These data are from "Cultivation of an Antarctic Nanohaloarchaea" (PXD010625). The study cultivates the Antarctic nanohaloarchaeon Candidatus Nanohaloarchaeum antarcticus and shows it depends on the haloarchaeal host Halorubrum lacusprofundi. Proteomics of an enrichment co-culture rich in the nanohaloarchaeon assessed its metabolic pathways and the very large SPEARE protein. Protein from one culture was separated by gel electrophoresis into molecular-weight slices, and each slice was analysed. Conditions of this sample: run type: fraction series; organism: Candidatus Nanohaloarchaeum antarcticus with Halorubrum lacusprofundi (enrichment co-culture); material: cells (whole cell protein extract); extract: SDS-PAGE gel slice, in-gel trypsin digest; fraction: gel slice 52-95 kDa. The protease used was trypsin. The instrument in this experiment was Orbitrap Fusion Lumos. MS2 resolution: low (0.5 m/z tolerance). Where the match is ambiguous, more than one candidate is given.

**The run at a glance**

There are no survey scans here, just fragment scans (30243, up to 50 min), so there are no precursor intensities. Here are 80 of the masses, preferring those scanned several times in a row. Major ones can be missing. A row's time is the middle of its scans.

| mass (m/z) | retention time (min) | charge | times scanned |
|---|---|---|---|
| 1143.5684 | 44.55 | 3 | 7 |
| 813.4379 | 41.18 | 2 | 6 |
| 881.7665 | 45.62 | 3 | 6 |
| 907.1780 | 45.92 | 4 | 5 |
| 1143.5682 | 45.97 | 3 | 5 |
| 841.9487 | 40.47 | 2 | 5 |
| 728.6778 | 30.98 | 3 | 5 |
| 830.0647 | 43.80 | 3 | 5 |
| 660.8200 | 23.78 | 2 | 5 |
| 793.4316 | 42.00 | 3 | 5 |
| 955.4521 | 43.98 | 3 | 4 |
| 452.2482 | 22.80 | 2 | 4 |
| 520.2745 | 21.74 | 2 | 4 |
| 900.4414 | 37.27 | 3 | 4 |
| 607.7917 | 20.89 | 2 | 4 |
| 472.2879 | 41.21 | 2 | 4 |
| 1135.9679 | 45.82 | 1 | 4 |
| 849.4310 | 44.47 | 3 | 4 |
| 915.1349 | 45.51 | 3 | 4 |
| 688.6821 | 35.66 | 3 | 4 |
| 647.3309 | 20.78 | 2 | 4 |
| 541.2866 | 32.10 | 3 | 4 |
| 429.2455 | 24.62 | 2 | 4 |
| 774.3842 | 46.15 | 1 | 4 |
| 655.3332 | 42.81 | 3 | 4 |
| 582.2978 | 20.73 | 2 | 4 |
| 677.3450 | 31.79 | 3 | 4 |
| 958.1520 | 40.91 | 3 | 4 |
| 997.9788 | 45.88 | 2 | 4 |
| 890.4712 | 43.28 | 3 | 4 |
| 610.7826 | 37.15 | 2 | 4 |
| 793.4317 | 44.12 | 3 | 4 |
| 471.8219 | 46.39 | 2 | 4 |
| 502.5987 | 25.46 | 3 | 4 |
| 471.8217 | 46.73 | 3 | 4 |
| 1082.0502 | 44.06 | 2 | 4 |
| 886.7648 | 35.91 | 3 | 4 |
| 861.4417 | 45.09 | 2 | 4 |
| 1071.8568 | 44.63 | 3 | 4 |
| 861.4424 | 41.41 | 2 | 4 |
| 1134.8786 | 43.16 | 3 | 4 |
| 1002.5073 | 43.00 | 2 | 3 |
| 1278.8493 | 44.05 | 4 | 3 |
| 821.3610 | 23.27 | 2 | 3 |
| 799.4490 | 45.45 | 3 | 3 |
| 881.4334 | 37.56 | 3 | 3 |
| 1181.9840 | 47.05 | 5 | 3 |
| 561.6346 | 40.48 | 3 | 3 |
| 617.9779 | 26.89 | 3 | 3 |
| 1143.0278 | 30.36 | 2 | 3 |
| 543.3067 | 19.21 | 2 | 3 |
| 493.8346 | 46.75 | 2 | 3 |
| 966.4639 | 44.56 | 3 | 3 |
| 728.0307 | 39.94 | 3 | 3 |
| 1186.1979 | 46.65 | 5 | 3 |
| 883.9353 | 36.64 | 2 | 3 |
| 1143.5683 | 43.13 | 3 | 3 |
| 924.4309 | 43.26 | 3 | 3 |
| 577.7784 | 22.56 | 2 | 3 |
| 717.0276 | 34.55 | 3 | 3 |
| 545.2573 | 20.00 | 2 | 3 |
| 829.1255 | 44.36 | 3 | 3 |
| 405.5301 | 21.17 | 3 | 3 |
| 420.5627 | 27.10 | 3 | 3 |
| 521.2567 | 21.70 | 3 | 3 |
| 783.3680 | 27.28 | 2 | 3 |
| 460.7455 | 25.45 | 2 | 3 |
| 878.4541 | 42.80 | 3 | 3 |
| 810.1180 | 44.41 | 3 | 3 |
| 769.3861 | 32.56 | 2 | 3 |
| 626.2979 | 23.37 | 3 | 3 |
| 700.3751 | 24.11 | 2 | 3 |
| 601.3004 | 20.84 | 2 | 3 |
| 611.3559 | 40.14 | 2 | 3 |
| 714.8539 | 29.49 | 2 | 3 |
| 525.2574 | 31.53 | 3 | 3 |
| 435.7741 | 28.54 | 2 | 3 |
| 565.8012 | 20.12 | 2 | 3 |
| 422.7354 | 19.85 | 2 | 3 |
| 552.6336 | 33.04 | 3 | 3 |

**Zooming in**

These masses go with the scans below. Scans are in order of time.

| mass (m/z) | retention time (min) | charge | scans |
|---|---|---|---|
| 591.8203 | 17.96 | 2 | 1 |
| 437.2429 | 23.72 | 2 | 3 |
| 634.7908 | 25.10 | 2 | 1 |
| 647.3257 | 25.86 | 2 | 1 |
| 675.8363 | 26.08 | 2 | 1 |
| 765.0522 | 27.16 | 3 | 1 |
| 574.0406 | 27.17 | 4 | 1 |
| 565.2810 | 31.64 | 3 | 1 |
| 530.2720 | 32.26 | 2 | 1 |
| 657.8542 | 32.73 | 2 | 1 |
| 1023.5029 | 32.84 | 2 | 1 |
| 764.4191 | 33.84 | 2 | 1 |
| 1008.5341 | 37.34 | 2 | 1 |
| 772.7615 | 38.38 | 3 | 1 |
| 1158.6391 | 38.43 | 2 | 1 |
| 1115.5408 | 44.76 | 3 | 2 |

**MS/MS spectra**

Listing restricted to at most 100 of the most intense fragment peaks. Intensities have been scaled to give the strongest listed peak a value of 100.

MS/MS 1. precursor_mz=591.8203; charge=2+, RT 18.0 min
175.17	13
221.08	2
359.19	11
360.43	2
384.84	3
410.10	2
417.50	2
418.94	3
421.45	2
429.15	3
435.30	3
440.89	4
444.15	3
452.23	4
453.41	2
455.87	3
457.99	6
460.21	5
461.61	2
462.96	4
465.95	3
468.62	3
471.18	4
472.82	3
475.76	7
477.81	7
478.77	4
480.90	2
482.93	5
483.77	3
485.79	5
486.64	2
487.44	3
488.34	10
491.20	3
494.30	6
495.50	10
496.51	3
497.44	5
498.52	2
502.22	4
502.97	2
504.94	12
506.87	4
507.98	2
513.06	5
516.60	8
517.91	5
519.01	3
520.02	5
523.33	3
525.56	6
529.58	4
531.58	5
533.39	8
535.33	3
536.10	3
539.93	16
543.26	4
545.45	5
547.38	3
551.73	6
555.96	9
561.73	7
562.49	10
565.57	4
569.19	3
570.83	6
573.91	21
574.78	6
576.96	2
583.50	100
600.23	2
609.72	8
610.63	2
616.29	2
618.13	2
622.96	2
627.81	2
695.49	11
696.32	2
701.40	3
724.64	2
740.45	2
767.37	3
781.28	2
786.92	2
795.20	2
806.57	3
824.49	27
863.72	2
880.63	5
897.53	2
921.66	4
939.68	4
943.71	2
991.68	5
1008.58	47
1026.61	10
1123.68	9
Proposed sequence: RSDEHAALKR, probability 0.99
Explained peaks: [(175.17, "y1"), (359.19, "b3"), (460.21, "a4"), (471.18, "b4-NH3"), (487.44, "y4"), (488.34, "b4"), (504.94, "b9^2 or y9-H2O^2"), (695.49, "y6"), (767.37, "b7"), (806.57, "y7-H2O"), (824.49, "y7"), (1008.58, "b9"), (1026.61, "y9")]

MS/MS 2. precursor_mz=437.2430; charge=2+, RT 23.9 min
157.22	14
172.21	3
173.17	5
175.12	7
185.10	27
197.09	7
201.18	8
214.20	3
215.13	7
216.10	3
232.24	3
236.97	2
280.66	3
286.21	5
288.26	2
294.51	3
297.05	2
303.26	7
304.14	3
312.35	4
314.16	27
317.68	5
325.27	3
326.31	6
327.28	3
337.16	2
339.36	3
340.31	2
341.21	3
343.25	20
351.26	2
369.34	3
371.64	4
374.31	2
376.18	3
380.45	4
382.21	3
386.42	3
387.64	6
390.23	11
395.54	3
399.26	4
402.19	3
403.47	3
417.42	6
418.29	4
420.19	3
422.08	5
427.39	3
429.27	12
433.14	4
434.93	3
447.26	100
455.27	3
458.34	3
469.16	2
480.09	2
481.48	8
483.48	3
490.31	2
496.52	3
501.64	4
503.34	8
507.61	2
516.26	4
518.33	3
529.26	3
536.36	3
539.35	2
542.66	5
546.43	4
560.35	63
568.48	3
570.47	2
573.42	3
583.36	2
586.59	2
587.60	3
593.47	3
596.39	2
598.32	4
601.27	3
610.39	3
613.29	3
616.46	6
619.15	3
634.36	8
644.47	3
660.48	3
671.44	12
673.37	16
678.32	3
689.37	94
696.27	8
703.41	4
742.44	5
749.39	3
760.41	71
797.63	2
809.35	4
Proposed sequence: LAEIGSAGR, probability 0.99
Explained peaks: [(157.22, "a2 or y1-H2O"), (175.12, "y1"), (185.10, "b2"), (232.24, "y2"), (303.26, "y3"), (314.16, "b3"), (390.23, "y4"), (447.26, "y5"), (560.35, "y6"), (671.44, "y7-H2O or a8"), (689.37, "y7"), (742.44, "y8-H2O"), (760.41, "y8")]

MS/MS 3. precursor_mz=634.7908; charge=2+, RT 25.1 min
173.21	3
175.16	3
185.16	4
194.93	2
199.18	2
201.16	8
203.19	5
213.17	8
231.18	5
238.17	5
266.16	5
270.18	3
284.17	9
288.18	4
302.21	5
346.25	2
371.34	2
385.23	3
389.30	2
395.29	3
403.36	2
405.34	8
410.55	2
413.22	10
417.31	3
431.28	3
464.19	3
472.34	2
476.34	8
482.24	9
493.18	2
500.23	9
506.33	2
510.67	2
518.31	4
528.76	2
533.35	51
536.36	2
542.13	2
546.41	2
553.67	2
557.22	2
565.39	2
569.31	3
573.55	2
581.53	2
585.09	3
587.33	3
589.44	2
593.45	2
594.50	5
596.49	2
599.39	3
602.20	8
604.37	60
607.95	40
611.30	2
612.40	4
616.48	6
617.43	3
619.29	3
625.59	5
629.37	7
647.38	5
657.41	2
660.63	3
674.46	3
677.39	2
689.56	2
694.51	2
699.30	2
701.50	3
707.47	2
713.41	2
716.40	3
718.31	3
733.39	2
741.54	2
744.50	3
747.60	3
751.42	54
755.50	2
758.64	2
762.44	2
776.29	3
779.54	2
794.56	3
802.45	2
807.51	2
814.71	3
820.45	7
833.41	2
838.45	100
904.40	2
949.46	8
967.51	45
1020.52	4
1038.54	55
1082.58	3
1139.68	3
Proposed sequence: ETAESFAGATER, probability 0.99
Explained peaks: [(175.16, "y1"), (203.19, "a2"), (213.17, "b2-H2O"), (231.18, "b2"), (284.17, "b3-H2O"), (302.21, "b3"), (405.34, "y3"), (413.22, "b4-H2O"), (431.28, "b4"), (476.34, "y4"), (500.23, "b5-H2O"), (518.31, "b5"), (533.35, "y5"), (587.33, "y6-NH3"), (604.37, "y6"), (647.38, "b6-H2O"), (733.39, "y7-H2O"), (751.42, "y7"), (820.45, "y8-H2O"), (838.45, "y8"), (949.46, "y9-H2O"), (967.51, "y9"), (1020.52, "y10-H2O"), (1038.54, "y10"), (1139.68, "y11")]

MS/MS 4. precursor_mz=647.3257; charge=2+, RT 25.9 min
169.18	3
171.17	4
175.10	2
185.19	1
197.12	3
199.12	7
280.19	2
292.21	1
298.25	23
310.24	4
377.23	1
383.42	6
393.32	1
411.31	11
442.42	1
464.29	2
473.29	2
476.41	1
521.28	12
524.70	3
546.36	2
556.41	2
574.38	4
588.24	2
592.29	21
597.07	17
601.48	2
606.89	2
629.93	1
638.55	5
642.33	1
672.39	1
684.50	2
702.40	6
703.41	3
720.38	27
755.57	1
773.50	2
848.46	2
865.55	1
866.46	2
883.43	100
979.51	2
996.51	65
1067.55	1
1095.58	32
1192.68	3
Proposed sequence: TPVIYQAGSSDR, probability 0.99
Explained peaks: [(171.17, "a2"), (199.12, "b2"), (280.19, "b3-H2O"), (298.25, "b3"), (377.23, "y3"), (383.42, "a4"), (393.32, "b4-H2O"), (411.31, "b4"), (464.29, "y4"), (521.28, "y5"), (546.36, "a5"), (556.41, "b5-H2O"), (574.38, "b5"), (592.29, "y6"), (597.07, "y11^2"), (638.55, "parent-H2O^2"), (720.38, "y7"), (773.50, "b7"), (866.46, "y8-NH3"), (883.43, "y8"), (979.51, "y9-NH3"), (996.51, "y9"), (1095.58, "y10"), (1192.68, "y11")]

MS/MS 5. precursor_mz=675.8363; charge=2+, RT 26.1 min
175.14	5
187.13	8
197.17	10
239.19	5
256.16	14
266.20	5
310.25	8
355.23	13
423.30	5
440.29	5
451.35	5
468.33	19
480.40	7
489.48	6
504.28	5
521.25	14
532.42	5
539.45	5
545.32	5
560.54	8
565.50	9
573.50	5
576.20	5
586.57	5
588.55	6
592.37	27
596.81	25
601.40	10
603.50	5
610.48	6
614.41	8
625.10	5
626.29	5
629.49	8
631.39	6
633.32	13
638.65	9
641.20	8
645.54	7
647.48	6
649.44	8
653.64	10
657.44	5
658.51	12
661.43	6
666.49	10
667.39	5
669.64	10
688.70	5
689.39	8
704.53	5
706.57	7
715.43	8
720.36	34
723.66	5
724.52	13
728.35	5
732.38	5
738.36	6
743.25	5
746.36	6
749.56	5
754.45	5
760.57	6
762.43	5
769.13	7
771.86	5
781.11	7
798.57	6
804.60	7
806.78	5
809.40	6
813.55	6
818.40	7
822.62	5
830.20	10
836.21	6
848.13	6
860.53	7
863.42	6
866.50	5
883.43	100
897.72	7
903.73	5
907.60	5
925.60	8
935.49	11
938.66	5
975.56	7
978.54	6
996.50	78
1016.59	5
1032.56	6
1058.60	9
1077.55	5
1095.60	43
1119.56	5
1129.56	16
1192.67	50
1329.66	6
Compared with scan 4, the neutral mass is about 57.02 Da heavier. Shared peaks include that scan's y5, y6, y7, y8, y9, y10, y11 and y11^2. Shifted by that mass: that scan's b2 to 256.16, b3 to 355.23, b4 to 468.33, b5 to 631.39.
Proposed sequence: [Carbamidomethyl]-TPVIYQAGSSDR, probability 0.75
Explained peaks: [(175.14, "y1"), (256.16, "b2"), (355.23, "b3"), (440.29, "a4"), (468.33, "b4"), (504.28, "y5-NH3"), (521.25, "y5"), (592.37, "y6"), (596.81, "y11^2"), (631.39, "b5"), (720.36, "y7"), (883.43, "y8"), (978.54, "y9-H2O"), (996.50, "y9"), (1077.55, "y10-H2O"), (1095.60, "y10"), (1192.67, "y11")]

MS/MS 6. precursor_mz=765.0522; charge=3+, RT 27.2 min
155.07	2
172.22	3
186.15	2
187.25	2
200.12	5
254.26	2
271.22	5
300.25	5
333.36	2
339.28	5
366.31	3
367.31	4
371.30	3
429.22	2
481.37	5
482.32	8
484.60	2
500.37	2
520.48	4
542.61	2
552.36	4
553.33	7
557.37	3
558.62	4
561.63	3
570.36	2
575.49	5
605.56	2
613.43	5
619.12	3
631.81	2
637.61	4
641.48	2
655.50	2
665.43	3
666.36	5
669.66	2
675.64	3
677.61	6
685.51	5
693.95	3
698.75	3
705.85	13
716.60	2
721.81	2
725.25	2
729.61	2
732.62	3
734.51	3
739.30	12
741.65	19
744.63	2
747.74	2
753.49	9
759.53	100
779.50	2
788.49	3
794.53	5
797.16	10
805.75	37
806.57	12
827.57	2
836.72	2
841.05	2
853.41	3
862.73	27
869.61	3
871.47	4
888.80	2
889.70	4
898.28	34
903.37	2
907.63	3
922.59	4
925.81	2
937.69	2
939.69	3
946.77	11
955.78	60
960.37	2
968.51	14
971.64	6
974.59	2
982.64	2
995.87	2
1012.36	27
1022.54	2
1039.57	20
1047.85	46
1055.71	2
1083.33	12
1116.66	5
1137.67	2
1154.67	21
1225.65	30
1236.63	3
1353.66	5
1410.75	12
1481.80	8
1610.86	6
Proposed sequence: QAAIDAIEAGKADAYTENKGTR, probability 0.99
Explained peaks: [(172.22, "a2"), (200.12, "b2"), (254.26, "b3-NH3"), (271.22, "b3"), (333.36, "y3"), (366.31, "b4-H2O"), (367.31, "b4-NH3"), (481.37, "b5-H2O"), (482.32, "b5-NH3"), (520.48, "y9^2"), (552.36, "b6-H2O"), (553.33, "b6-NH3"), (557.37, "y5-H2O"), (613.43, "y11^2"), (665.43, "b7-H2O"), (666.36, "b7-NH3"), (677.61, "y12^2"), (705.85, "y13^2"), (741.65, "y14^2"), (759.53, "parent-H2O^3"), (788.49, "y7-NH3"), (794.53, "b8-H2O"), (797.16, "y15-H2O^2"), (805.75, "y15^2"), (862.73, "y16^2"), (898.28, "y17^2"), (922.59, "b10-H2O"), (946.77, "y18-H2O^2"), (955.78, "y18^2"), (968.51, "y8"), (1012.36, "y19^2"), (1039.57, "y9"), (1047.85, "y20^2"), (1083.33, "y21^2"), (1154.67, "y10"), (1225.65, "y11"), (1236.63, "b13-H2O"), (1353.66, "y12"), (1410.75, "y13"), (1481.80, "y14"), (1610.86, "y15")]

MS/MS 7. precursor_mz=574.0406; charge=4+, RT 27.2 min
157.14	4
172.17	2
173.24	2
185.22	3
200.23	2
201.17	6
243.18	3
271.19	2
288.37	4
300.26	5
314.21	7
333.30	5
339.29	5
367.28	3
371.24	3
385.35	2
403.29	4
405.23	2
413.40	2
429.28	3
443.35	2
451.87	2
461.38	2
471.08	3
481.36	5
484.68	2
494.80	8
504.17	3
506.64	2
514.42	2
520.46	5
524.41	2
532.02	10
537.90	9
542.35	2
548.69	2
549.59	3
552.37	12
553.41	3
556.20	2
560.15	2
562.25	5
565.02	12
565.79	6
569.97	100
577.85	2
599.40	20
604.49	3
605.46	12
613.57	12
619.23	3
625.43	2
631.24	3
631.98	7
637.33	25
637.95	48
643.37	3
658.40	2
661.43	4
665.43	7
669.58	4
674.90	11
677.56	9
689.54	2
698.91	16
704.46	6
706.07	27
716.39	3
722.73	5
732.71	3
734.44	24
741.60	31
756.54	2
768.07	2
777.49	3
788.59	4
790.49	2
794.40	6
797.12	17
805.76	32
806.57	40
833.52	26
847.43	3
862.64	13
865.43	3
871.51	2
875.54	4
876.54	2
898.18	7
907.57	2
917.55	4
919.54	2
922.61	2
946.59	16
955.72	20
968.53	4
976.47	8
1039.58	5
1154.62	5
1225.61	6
Same neutral mass as scan 6, at another charge and at about the same time. The peaks in common include that scan's y11, y11^2, y12^2, y13^2, y14^2, y15^2, y16^2 and y18^2.
Proposed sequence: QAAIDAIEAGKADAYTENKGTR, probability 0.99
Explained peaks: [(172.17, "a2"), (200.23, "b2"), (243.18, "a3"), (271.19, "b3"), (333.30, "y3"), (461.38, "y4"), (494.80, "y14^3"), (537.90, "y15^3"), (552.37, "b6-H2O"), (553.41, "b6-H2O isotope"), (599.40, "y17^3"), (613.57, "y11^2"), (637.33, "y18^3"), (677.56, "y12^2"), (698.91, "y20^3"), (704.46, "y6"), (706.07, "y13^2"), (741.60, "y14^2"), (794.40, "b8-H2O"), (797.12, "y15-H2O^2"), (805.76, "y15^2"), (862.64, "y16^2"), (865.43, "b9-H2O"), (946.59, "y18-H2O^2"), (955.72, "y18^2"), (968.53, "y8"), (1039.58, "y9"), (1154.62, "y10"), (1225.61, "y11")]

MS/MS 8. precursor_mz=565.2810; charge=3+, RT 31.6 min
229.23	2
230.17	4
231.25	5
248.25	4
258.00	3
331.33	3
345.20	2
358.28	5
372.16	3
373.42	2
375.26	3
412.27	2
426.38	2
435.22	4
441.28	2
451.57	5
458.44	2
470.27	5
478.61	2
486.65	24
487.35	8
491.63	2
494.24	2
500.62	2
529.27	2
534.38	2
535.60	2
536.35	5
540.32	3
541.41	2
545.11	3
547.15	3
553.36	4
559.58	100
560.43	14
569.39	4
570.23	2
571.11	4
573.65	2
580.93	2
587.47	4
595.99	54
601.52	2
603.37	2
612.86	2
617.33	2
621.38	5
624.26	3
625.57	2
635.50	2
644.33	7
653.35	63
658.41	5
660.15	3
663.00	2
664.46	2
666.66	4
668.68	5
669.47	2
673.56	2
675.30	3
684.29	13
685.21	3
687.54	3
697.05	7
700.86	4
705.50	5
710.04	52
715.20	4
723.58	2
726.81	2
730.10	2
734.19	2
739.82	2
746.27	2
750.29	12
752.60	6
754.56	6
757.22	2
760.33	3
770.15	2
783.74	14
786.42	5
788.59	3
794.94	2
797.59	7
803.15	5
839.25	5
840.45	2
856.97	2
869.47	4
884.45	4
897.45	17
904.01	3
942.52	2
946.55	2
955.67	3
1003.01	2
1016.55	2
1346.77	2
Proposed sequence: QFLDAFAGEGTPERR, probability 0.99
Explained peaks: [(331.33, "y2"), (372.16, "b3-NH3"), (486.65, "y9^2"), (540.32, "y4-NH3"), (559.58, "parent-H2O^3"), (595.99, "y11^2"), (653.35, "y12^2"), (658.41, "y5"), (710.04, "y13^2"), (760.33, "b14^2"), (783.74, "y14^2")]

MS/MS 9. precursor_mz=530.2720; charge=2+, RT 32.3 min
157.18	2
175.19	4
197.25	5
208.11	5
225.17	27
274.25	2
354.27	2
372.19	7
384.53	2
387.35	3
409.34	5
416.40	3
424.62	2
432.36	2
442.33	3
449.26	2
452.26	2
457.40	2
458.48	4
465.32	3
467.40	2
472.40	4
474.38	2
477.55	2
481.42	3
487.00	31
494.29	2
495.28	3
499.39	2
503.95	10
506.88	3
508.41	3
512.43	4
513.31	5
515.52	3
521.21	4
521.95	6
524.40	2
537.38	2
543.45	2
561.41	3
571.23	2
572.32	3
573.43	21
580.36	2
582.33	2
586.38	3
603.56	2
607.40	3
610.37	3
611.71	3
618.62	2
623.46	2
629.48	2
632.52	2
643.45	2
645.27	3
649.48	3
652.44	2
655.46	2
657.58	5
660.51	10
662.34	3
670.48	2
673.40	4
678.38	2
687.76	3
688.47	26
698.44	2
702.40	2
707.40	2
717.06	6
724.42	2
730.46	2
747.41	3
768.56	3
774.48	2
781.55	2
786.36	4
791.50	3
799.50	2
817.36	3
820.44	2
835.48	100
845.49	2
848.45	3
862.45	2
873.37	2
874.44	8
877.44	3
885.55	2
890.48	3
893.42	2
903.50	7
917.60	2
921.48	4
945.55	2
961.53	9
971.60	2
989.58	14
Proposed sequence: SHFDWLVR, probability 0.99
Explained peaks: [(175.19, "y1"), (197.25, "a2"), (225.17, "b2"), (274.25, "y2"), (354.27, "b3-H2O"), (372.19, "b3"), (387.35, "y3"), (487.00, "y7^2"), (573.43, "y4"), (673.40, "b5"), (688.47, "y5"), (786.36, "b6"), (835.48, "y6"), (885.55, "b7")]

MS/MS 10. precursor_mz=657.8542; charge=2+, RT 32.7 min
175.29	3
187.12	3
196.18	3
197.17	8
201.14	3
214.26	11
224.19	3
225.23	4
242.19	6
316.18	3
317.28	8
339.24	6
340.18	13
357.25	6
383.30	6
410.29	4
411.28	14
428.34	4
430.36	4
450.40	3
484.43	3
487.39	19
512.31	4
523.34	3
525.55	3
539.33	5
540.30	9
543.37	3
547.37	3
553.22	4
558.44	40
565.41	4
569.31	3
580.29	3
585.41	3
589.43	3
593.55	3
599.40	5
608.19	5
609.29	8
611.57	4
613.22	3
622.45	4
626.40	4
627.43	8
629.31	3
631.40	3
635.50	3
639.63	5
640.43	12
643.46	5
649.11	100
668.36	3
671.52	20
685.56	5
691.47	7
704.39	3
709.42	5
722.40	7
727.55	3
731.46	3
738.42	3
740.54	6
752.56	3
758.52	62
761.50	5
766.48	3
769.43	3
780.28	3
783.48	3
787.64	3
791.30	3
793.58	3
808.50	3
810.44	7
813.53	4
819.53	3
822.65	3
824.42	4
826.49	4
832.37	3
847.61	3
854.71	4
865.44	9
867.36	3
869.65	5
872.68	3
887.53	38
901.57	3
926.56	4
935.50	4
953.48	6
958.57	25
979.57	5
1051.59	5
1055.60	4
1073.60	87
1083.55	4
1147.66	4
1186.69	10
Proposed sequence: QLDAESIAGIAAR, probability 0.99
Explained peaks: [(175.29, "y1"), (214.26, "a2"), (224.19, "b2-H2O"), (225.23, "b2-NH3"), (242.19, "b2"), (317.28, "y3"), (339.24, "b3-H2O"), (340.18, "b3-NH3"), (357.25, "b3"), (410.29, "b4-H2O"), (411.28, "b4-NH3"), (428.34, "b4"), (430.36, "y4"), (487.39, "y5"), (539.33, "b5-H2O"), (540.30, "b5-NH3"), (558.44, "y6"), (626.40, "b6-H2O"), (649.11, "parent-H2O^2"), (671.52, "y7"), (758.52, "y8"), (810.44, "b8-H2O"), (869.65, "y9-H2O"), (887.53, "y9"), (958.57, "y10"), (1051.59, "b11-H2O"), (1055.60, "y11-H2O"), (1073.60, "y11"), (1186.69, "y12")]

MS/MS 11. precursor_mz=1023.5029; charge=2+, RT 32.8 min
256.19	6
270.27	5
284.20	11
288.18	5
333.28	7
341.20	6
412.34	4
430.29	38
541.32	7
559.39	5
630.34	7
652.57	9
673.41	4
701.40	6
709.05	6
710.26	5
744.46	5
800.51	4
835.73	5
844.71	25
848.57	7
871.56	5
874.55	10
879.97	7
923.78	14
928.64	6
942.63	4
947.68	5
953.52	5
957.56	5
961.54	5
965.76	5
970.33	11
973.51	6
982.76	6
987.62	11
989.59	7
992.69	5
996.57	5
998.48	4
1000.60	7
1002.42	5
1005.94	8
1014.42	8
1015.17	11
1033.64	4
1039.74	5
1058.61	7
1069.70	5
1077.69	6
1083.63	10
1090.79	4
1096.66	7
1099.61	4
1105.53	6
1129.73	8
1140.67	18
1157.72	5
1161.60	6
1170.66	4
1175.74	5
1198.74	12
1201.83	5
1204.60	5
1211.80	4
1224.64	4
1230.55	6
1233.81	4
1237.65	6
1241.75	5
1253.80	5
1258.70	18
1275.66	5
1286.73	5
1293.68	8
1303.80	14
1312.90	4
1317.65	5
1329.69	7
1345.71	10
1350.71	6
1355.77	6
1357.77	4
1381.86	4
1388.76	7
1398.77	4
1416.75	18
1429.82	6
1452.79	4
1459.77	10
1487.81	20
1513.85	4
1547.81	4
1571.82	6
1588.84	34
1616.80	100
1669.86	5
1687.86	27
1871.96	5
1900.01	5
Proposed sequence: AESAPGDDTRVVFAAEPWK, probability 0.99
Explained peaks: [(270.27, "b3-H2O"), (288.18, "b3"), (333.28, "y2"), (341.20, "b4-H2O"), (412.34, "y3-H2O"), (430.29, "y3"), (541.32, "y4-H2O"), (559.39, "y4"), (630.34, "y5"), (652.57, "y11^2"), (701.40, "y6"), (844.71, "y15^2"), (848.57, "y7"), (879.97, "y16^2"), (923.78, "y17^2"), (947.68, "y8"), (1000.60, "b10"), (1014.42, "parent-H2O^2"), (1099.61, "b11"), (1170.66, "a12"), (1198.74, "b12"), (1286.73, "y11-NH3"), (1303.80, "y11"), (1345.71, "b13"), (1388.76, "a14"), (1398.77, "b14-H2O"), (1416.75, "b14"), (1459.77, "a15"), (1487.81, "b15"), (1588.84, "a16"), (1616.80, "b16"), (1669.86, "y15-H2O"), (1687.86, "y15"), (1871.96, "a18"), (1900.01, "b18")]

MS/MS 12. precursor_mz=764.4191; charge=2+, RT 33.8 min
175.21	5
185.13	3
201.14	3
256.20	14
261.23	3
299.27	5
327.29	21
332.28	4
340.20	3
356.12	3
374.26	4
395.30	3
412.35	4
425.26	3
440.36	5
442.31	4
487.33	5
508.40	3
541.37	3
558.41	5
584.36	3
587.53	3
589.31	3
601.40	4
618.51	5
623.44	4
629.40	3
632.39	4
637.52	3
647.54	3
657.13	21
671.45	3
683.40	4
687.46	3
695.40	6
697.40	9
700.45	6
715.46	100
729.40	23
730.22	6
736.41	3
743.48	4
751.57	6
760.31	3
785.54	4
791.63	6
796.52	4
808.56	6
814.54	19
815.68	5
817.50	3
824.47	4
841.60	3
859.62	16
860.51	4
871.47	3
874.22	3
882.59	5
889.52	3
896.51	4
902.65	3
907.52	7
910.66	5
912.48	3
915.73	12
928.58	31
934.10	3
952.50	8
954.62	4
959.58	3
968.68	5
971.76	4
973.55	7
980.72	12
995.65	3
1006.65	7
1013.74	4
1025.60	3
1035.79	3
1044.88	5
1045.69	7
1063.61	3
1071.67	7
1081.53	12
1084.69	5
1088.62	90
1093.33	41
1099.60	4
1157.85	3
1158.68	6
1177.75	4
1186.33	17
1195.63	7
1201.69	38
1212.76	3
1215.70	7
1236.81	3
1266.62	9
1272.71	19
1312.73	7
Proposed sequence: AALAIC[Carbamidomethyl]NVPGSSLVR, probability 0.99
Explained peaks: [(175.21, "y1"), (256.20, "b3"), (299.27, "a4"), (327.29, "b4"), (412.35, "a5"), (440.36, "b5"), (618.51, "y6"), (697.40, "b7-NH3"), (715.46, "y7"), (729.40, "y14^2"), (814.54, "y8"), (815.68, "y8 isotope"), (928.58, "y9"), (1088.62, "y10"), (1201.69, "y11"), (1272.71, "y12")]

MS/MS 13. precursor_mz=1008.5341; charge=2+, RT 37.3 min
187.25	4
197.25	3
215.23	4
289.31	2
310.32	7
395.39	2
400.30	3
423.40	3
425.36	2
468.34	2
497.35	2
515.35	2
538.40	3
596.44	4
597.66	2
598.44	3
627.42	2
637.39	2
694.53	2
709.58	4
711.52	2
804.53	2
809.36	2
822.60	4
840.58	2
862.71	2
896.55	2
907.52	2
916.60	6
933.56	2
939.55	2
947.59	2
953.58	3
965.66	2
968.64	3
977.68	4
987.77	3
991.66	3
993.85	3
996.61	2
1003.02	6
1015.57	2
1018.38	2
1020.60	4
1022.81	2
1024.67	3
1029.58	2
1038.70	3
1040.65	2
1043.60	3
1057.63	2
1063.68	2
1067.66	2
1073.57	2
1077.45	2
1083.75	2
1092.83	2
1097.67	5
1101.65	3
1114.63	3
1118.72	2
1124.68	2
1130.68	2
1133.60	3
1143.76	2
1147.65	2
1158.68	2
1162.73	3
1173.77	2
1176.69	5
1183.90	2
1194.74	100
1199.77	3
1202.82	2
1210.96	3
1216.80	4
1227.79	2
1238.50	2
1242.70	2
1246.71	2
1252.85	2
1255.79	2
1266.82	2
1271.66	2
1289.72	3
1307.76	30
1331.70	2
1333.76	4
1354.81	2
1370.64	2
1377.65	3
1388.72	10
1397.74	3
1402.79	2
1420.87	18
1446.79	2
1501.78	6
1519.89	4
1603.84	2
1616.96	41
Proposed sequence: DVGQPVIIPGSMGAGSYVLR, probability 0.99
Explained peaks: [(187.25, "a2"), (197.25, "b2-H2O"), (215.23, "b2"), (400.30, "b4"), (497.35, "b5"), (596.44, "b6"), (637.39, "y5"), (694.53, "y6"), (709.58, "b7"), (953.58, "y9"), (1040.65, "y10"), (1063.68, "b11"), (1097.67, "y11"), (1194.74, "y12"), (1289.72, "y13-H2O"), (1307.76, "y13"), (1402.79, "y14-H2O"), (1420.87, "y14"), (1519.89, "y15"), (1616.96, "y16")]

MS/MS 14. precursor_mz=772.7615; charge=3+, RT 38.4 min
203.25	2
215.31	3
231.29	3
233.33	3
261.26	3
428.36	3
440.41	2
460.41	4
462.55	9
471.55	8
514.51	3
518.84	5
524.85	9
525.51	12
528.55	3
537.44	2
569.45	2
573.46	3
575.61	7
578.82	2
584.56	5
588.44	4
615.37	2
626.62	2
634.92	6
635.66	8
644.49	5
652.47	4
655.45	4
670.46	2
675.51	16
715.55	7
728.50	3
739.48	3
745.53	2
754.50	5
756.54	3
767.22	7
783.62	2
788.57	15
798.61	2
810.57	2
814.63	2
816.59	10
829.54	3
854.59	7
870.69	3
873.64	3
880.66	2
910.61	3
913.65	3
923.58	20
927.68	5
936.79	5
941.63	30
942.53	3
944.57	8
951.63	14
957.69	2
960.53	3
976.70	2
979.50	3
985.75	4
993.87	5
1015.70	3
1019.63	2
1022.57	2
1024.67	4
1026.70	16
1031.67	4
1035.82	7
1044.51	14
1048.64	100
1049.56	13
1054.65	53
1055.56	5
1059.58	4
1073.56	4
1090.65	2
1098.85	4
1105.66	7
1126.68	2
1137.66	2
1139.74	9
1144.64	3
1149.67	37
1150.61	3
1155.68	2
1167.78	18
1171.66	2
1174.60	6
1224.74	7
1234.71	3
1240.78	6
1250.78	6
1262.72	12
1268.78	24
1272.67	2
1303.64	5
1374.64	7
Proposed sequence: LAVRPTSESIITPYISQWVR, probability 0.99
Explained peaks: [(440.41, "b4"), (460.41, "y3"), (462.55, "b9-H2O^2"), (524.85, "y8^2"), (537.44, "b5"), (584.56, "b11^2"), (588.44, "y4"), (634.92, "b12^2"), (675.51, "y5"), (788.57, "y6"), (854.59, "b8"), (923.58, "b9-H2O"), (941.63, "b9"), (942.53, "b9 isotope"), (951.63, "y7"), (1026.70, "a10"), (1031.67, "y8-NH3"), (1048.64, "y8"), (1049.56, "y8 isotope"), (1054.65, "b10"), (1055.56, "b10 isotope"), (1139.74, "a11"), (1149.67, "y9"), (1150.61, "y9 isotope"), (1167.78, "b11"), (1250.78, "b12-H2O"), (1262.72, "y10"), (1268.78, "b12")]

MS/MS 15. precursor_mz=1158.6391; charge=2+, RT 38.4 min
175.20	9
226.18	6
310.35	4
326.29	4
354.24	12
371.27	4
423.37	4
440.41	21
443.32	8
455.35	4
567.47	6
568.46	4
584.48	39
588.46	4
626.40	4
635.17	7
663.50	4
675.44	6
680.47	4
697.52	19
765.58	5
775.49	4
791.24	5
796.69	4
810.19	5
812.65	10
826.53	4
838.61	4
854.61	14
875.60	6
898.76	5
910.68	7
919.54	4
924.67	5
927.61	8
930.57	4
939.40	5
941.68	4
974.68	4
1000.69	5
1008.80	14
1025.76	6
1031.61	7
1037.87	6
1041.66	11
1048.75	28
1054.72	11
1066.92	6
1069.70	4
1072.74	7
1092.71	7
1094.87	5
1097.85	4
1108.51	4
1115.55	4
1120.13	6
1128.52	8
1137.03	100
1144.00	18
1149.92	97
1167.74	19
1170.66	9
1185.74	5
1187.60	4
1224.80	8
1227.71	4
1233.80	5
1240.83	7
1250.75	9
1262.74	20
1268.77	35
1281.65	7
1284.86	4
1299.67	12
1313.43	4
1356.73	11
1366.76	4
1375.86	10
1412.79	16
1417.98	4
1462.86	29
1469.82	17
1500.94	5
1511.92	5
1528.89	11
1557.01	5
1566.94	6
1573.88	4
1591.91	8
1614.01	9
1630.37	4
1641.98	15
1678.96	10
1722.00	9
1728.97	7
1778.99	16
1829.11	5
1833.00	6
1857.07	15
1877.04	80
The same neutral mass as scan 14, in a different charge state and at about the same time. The peaks in common include scan 14's b10, b11, b11^2, b12, y4, y5, y8 and y10.
Proposed sequence: LAVRPTSESIITPYISQWVR, probability 0.99
Explained peaks: [(175.20, "y1"), (423.37, "b4-NH3"), (440.41, "b4"), (443.32, "y3-NH3"), (584.48, "b11^2"), (588.46, "y4"), (675.44, "y5"), (697.52, "a7"), (812.65, "b15-H2O^2"), (826.53, "a8"), (854.61, "b8"), (924.67, "b9-NH3"), (941.68, "b9"), (1031.61, "y8-NH3"), (1048.75, "y8"), (1054.72, "b10"), (1149.92, "parent-H2O^2"), (1167.74, "b11"), (1240.83, "a12"), (1250.75, "b12-H2O"), (1262.74, "y10"), (1268.77, "b12"), (1375.86, "y11"), (1462.86, "y12"), (1500.94, "a14"), (1511.92, "b14-NH3"), (1528.89, "b14"), (1573.88, "y13-H2O"), (1591.91, "y13"), (1614.01, "a15"), (1641.98, "b15"), (1678.96, "y14"), (1728.97, "b16"), (1829.11, "a17"), (1857.07, "b17"), (1877.04, "y16")]

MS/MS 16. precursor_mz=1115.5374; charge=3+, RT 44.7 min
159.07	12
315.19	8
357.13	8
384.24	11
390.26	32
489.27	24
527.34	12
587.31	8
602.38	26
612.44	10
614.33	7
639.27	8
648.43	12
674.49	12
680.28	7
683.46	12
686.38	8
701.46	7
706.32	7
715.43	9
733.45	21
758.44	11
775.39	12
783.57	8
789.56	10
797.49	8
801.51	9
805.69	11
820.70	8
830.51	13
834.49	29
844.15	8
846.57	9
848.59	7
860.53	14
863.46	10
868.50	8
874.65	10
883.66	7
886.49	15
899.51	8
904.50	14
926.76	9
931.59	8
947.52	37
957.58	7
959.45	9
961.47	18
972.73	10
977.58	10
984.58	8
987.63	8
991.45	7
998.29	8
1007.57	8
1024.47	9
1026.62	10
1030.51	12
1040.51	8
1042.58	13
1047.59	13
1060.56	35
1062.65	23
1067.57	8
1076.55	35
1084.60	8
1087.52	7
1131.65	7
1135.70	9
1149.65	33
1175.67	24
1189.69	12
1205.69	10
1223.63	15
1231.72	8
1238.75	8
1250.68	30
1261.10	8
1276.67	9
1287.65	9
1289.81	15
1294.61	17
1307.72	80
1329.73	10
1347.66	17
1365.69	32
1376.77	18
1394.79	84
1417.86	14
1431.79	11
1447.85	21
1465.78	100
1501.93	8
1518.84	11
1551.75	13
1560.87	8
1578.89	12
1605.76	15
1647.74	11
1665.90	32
Proposed sequence: IDQTSSSGGAGVYAAWQSIASGTSDLTMLVGGEK, probability 0.99
Explained peaks: [(159.07, "imm W"), (315.19, "y3-H2O"), (357.13, "b3"), (390.26, "y4"), (489.27, "y5"), (527.34, "b5-H2O"), (602.38, "y6"), (614.33, "b6-H2O"), (701.46, "b7-H2O"), (715.43, "y7-H2O"), (733.45, "y7"), (758.44, "b8-H2O"), (834.49, "y8"), (886.49, "b10-H2O"), (904.50, "b10"), (931.59, "b19-H2O^2"), (947.52, "y9"), (961.47, "b11"), (1042.58, "b12-H2O"), (1060.56, "b12"), (1062.65, "y10"), (1131.65, "y11-H2O"), (1149.65, "y11"), (1205.69, "b13-H2O"), (1223.63, "b13"), (1250.68, "y12"), (1294.61, "b14"), (1307.72, "y13"), (1347.66, "b15-H2O"), (1365.69, "b15"), (1376.77, "y14-H2O"), (1394.79, "y14"), (1465.78, "y15"), (1551.75, "b16"), (1560.87, "y16-H2O"), (1578.89, "y16"), (1665.90, "y17")]

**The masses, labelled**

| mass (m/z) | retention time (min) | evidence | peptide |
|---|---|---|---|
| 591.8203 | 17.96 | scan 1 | RSDEHAALKR |
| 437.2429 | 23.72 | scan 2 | LAEIGSAGR |
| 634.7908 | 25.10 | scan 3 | ETAESFAGATER |
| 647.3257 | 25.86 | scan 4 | TPVIYQAGSSDR |
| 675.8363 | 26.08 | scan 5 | [Carbamidomethyl]-TPVIYQAGSSDR (uncertain) |
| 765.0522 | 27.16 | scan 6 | QAAIDAIEAGKADAYTENKGTR |
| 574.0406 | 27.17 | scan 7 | QAAIDAIEAGKADAYTENKGTR |
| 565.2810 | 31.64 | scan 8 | QFLDAFAGEGTPERR |
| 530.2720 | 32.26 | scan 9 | SHFDWLVR |
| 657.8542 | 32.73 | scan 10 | QLDAESIAGIAAR |
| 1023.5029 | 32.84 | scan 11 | AESAPGDDTRVVFAAEPWK |
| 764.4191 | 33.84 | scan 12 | AALAIC[Carbamidomethyl]NVPGSSLVR |
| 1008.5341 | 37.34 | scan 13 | DVGQPVIIPGSMGAGSYVLR |
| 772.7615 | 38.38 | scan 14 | LAVRPTSESIITPYISQWVR |
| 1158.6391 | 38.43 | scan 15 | LAVRPTSESIITPYISQWVR |
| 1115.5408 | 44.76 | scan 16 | IDQTSSSGGAGVYAAWQSIASGTSDLTMLVGGEK |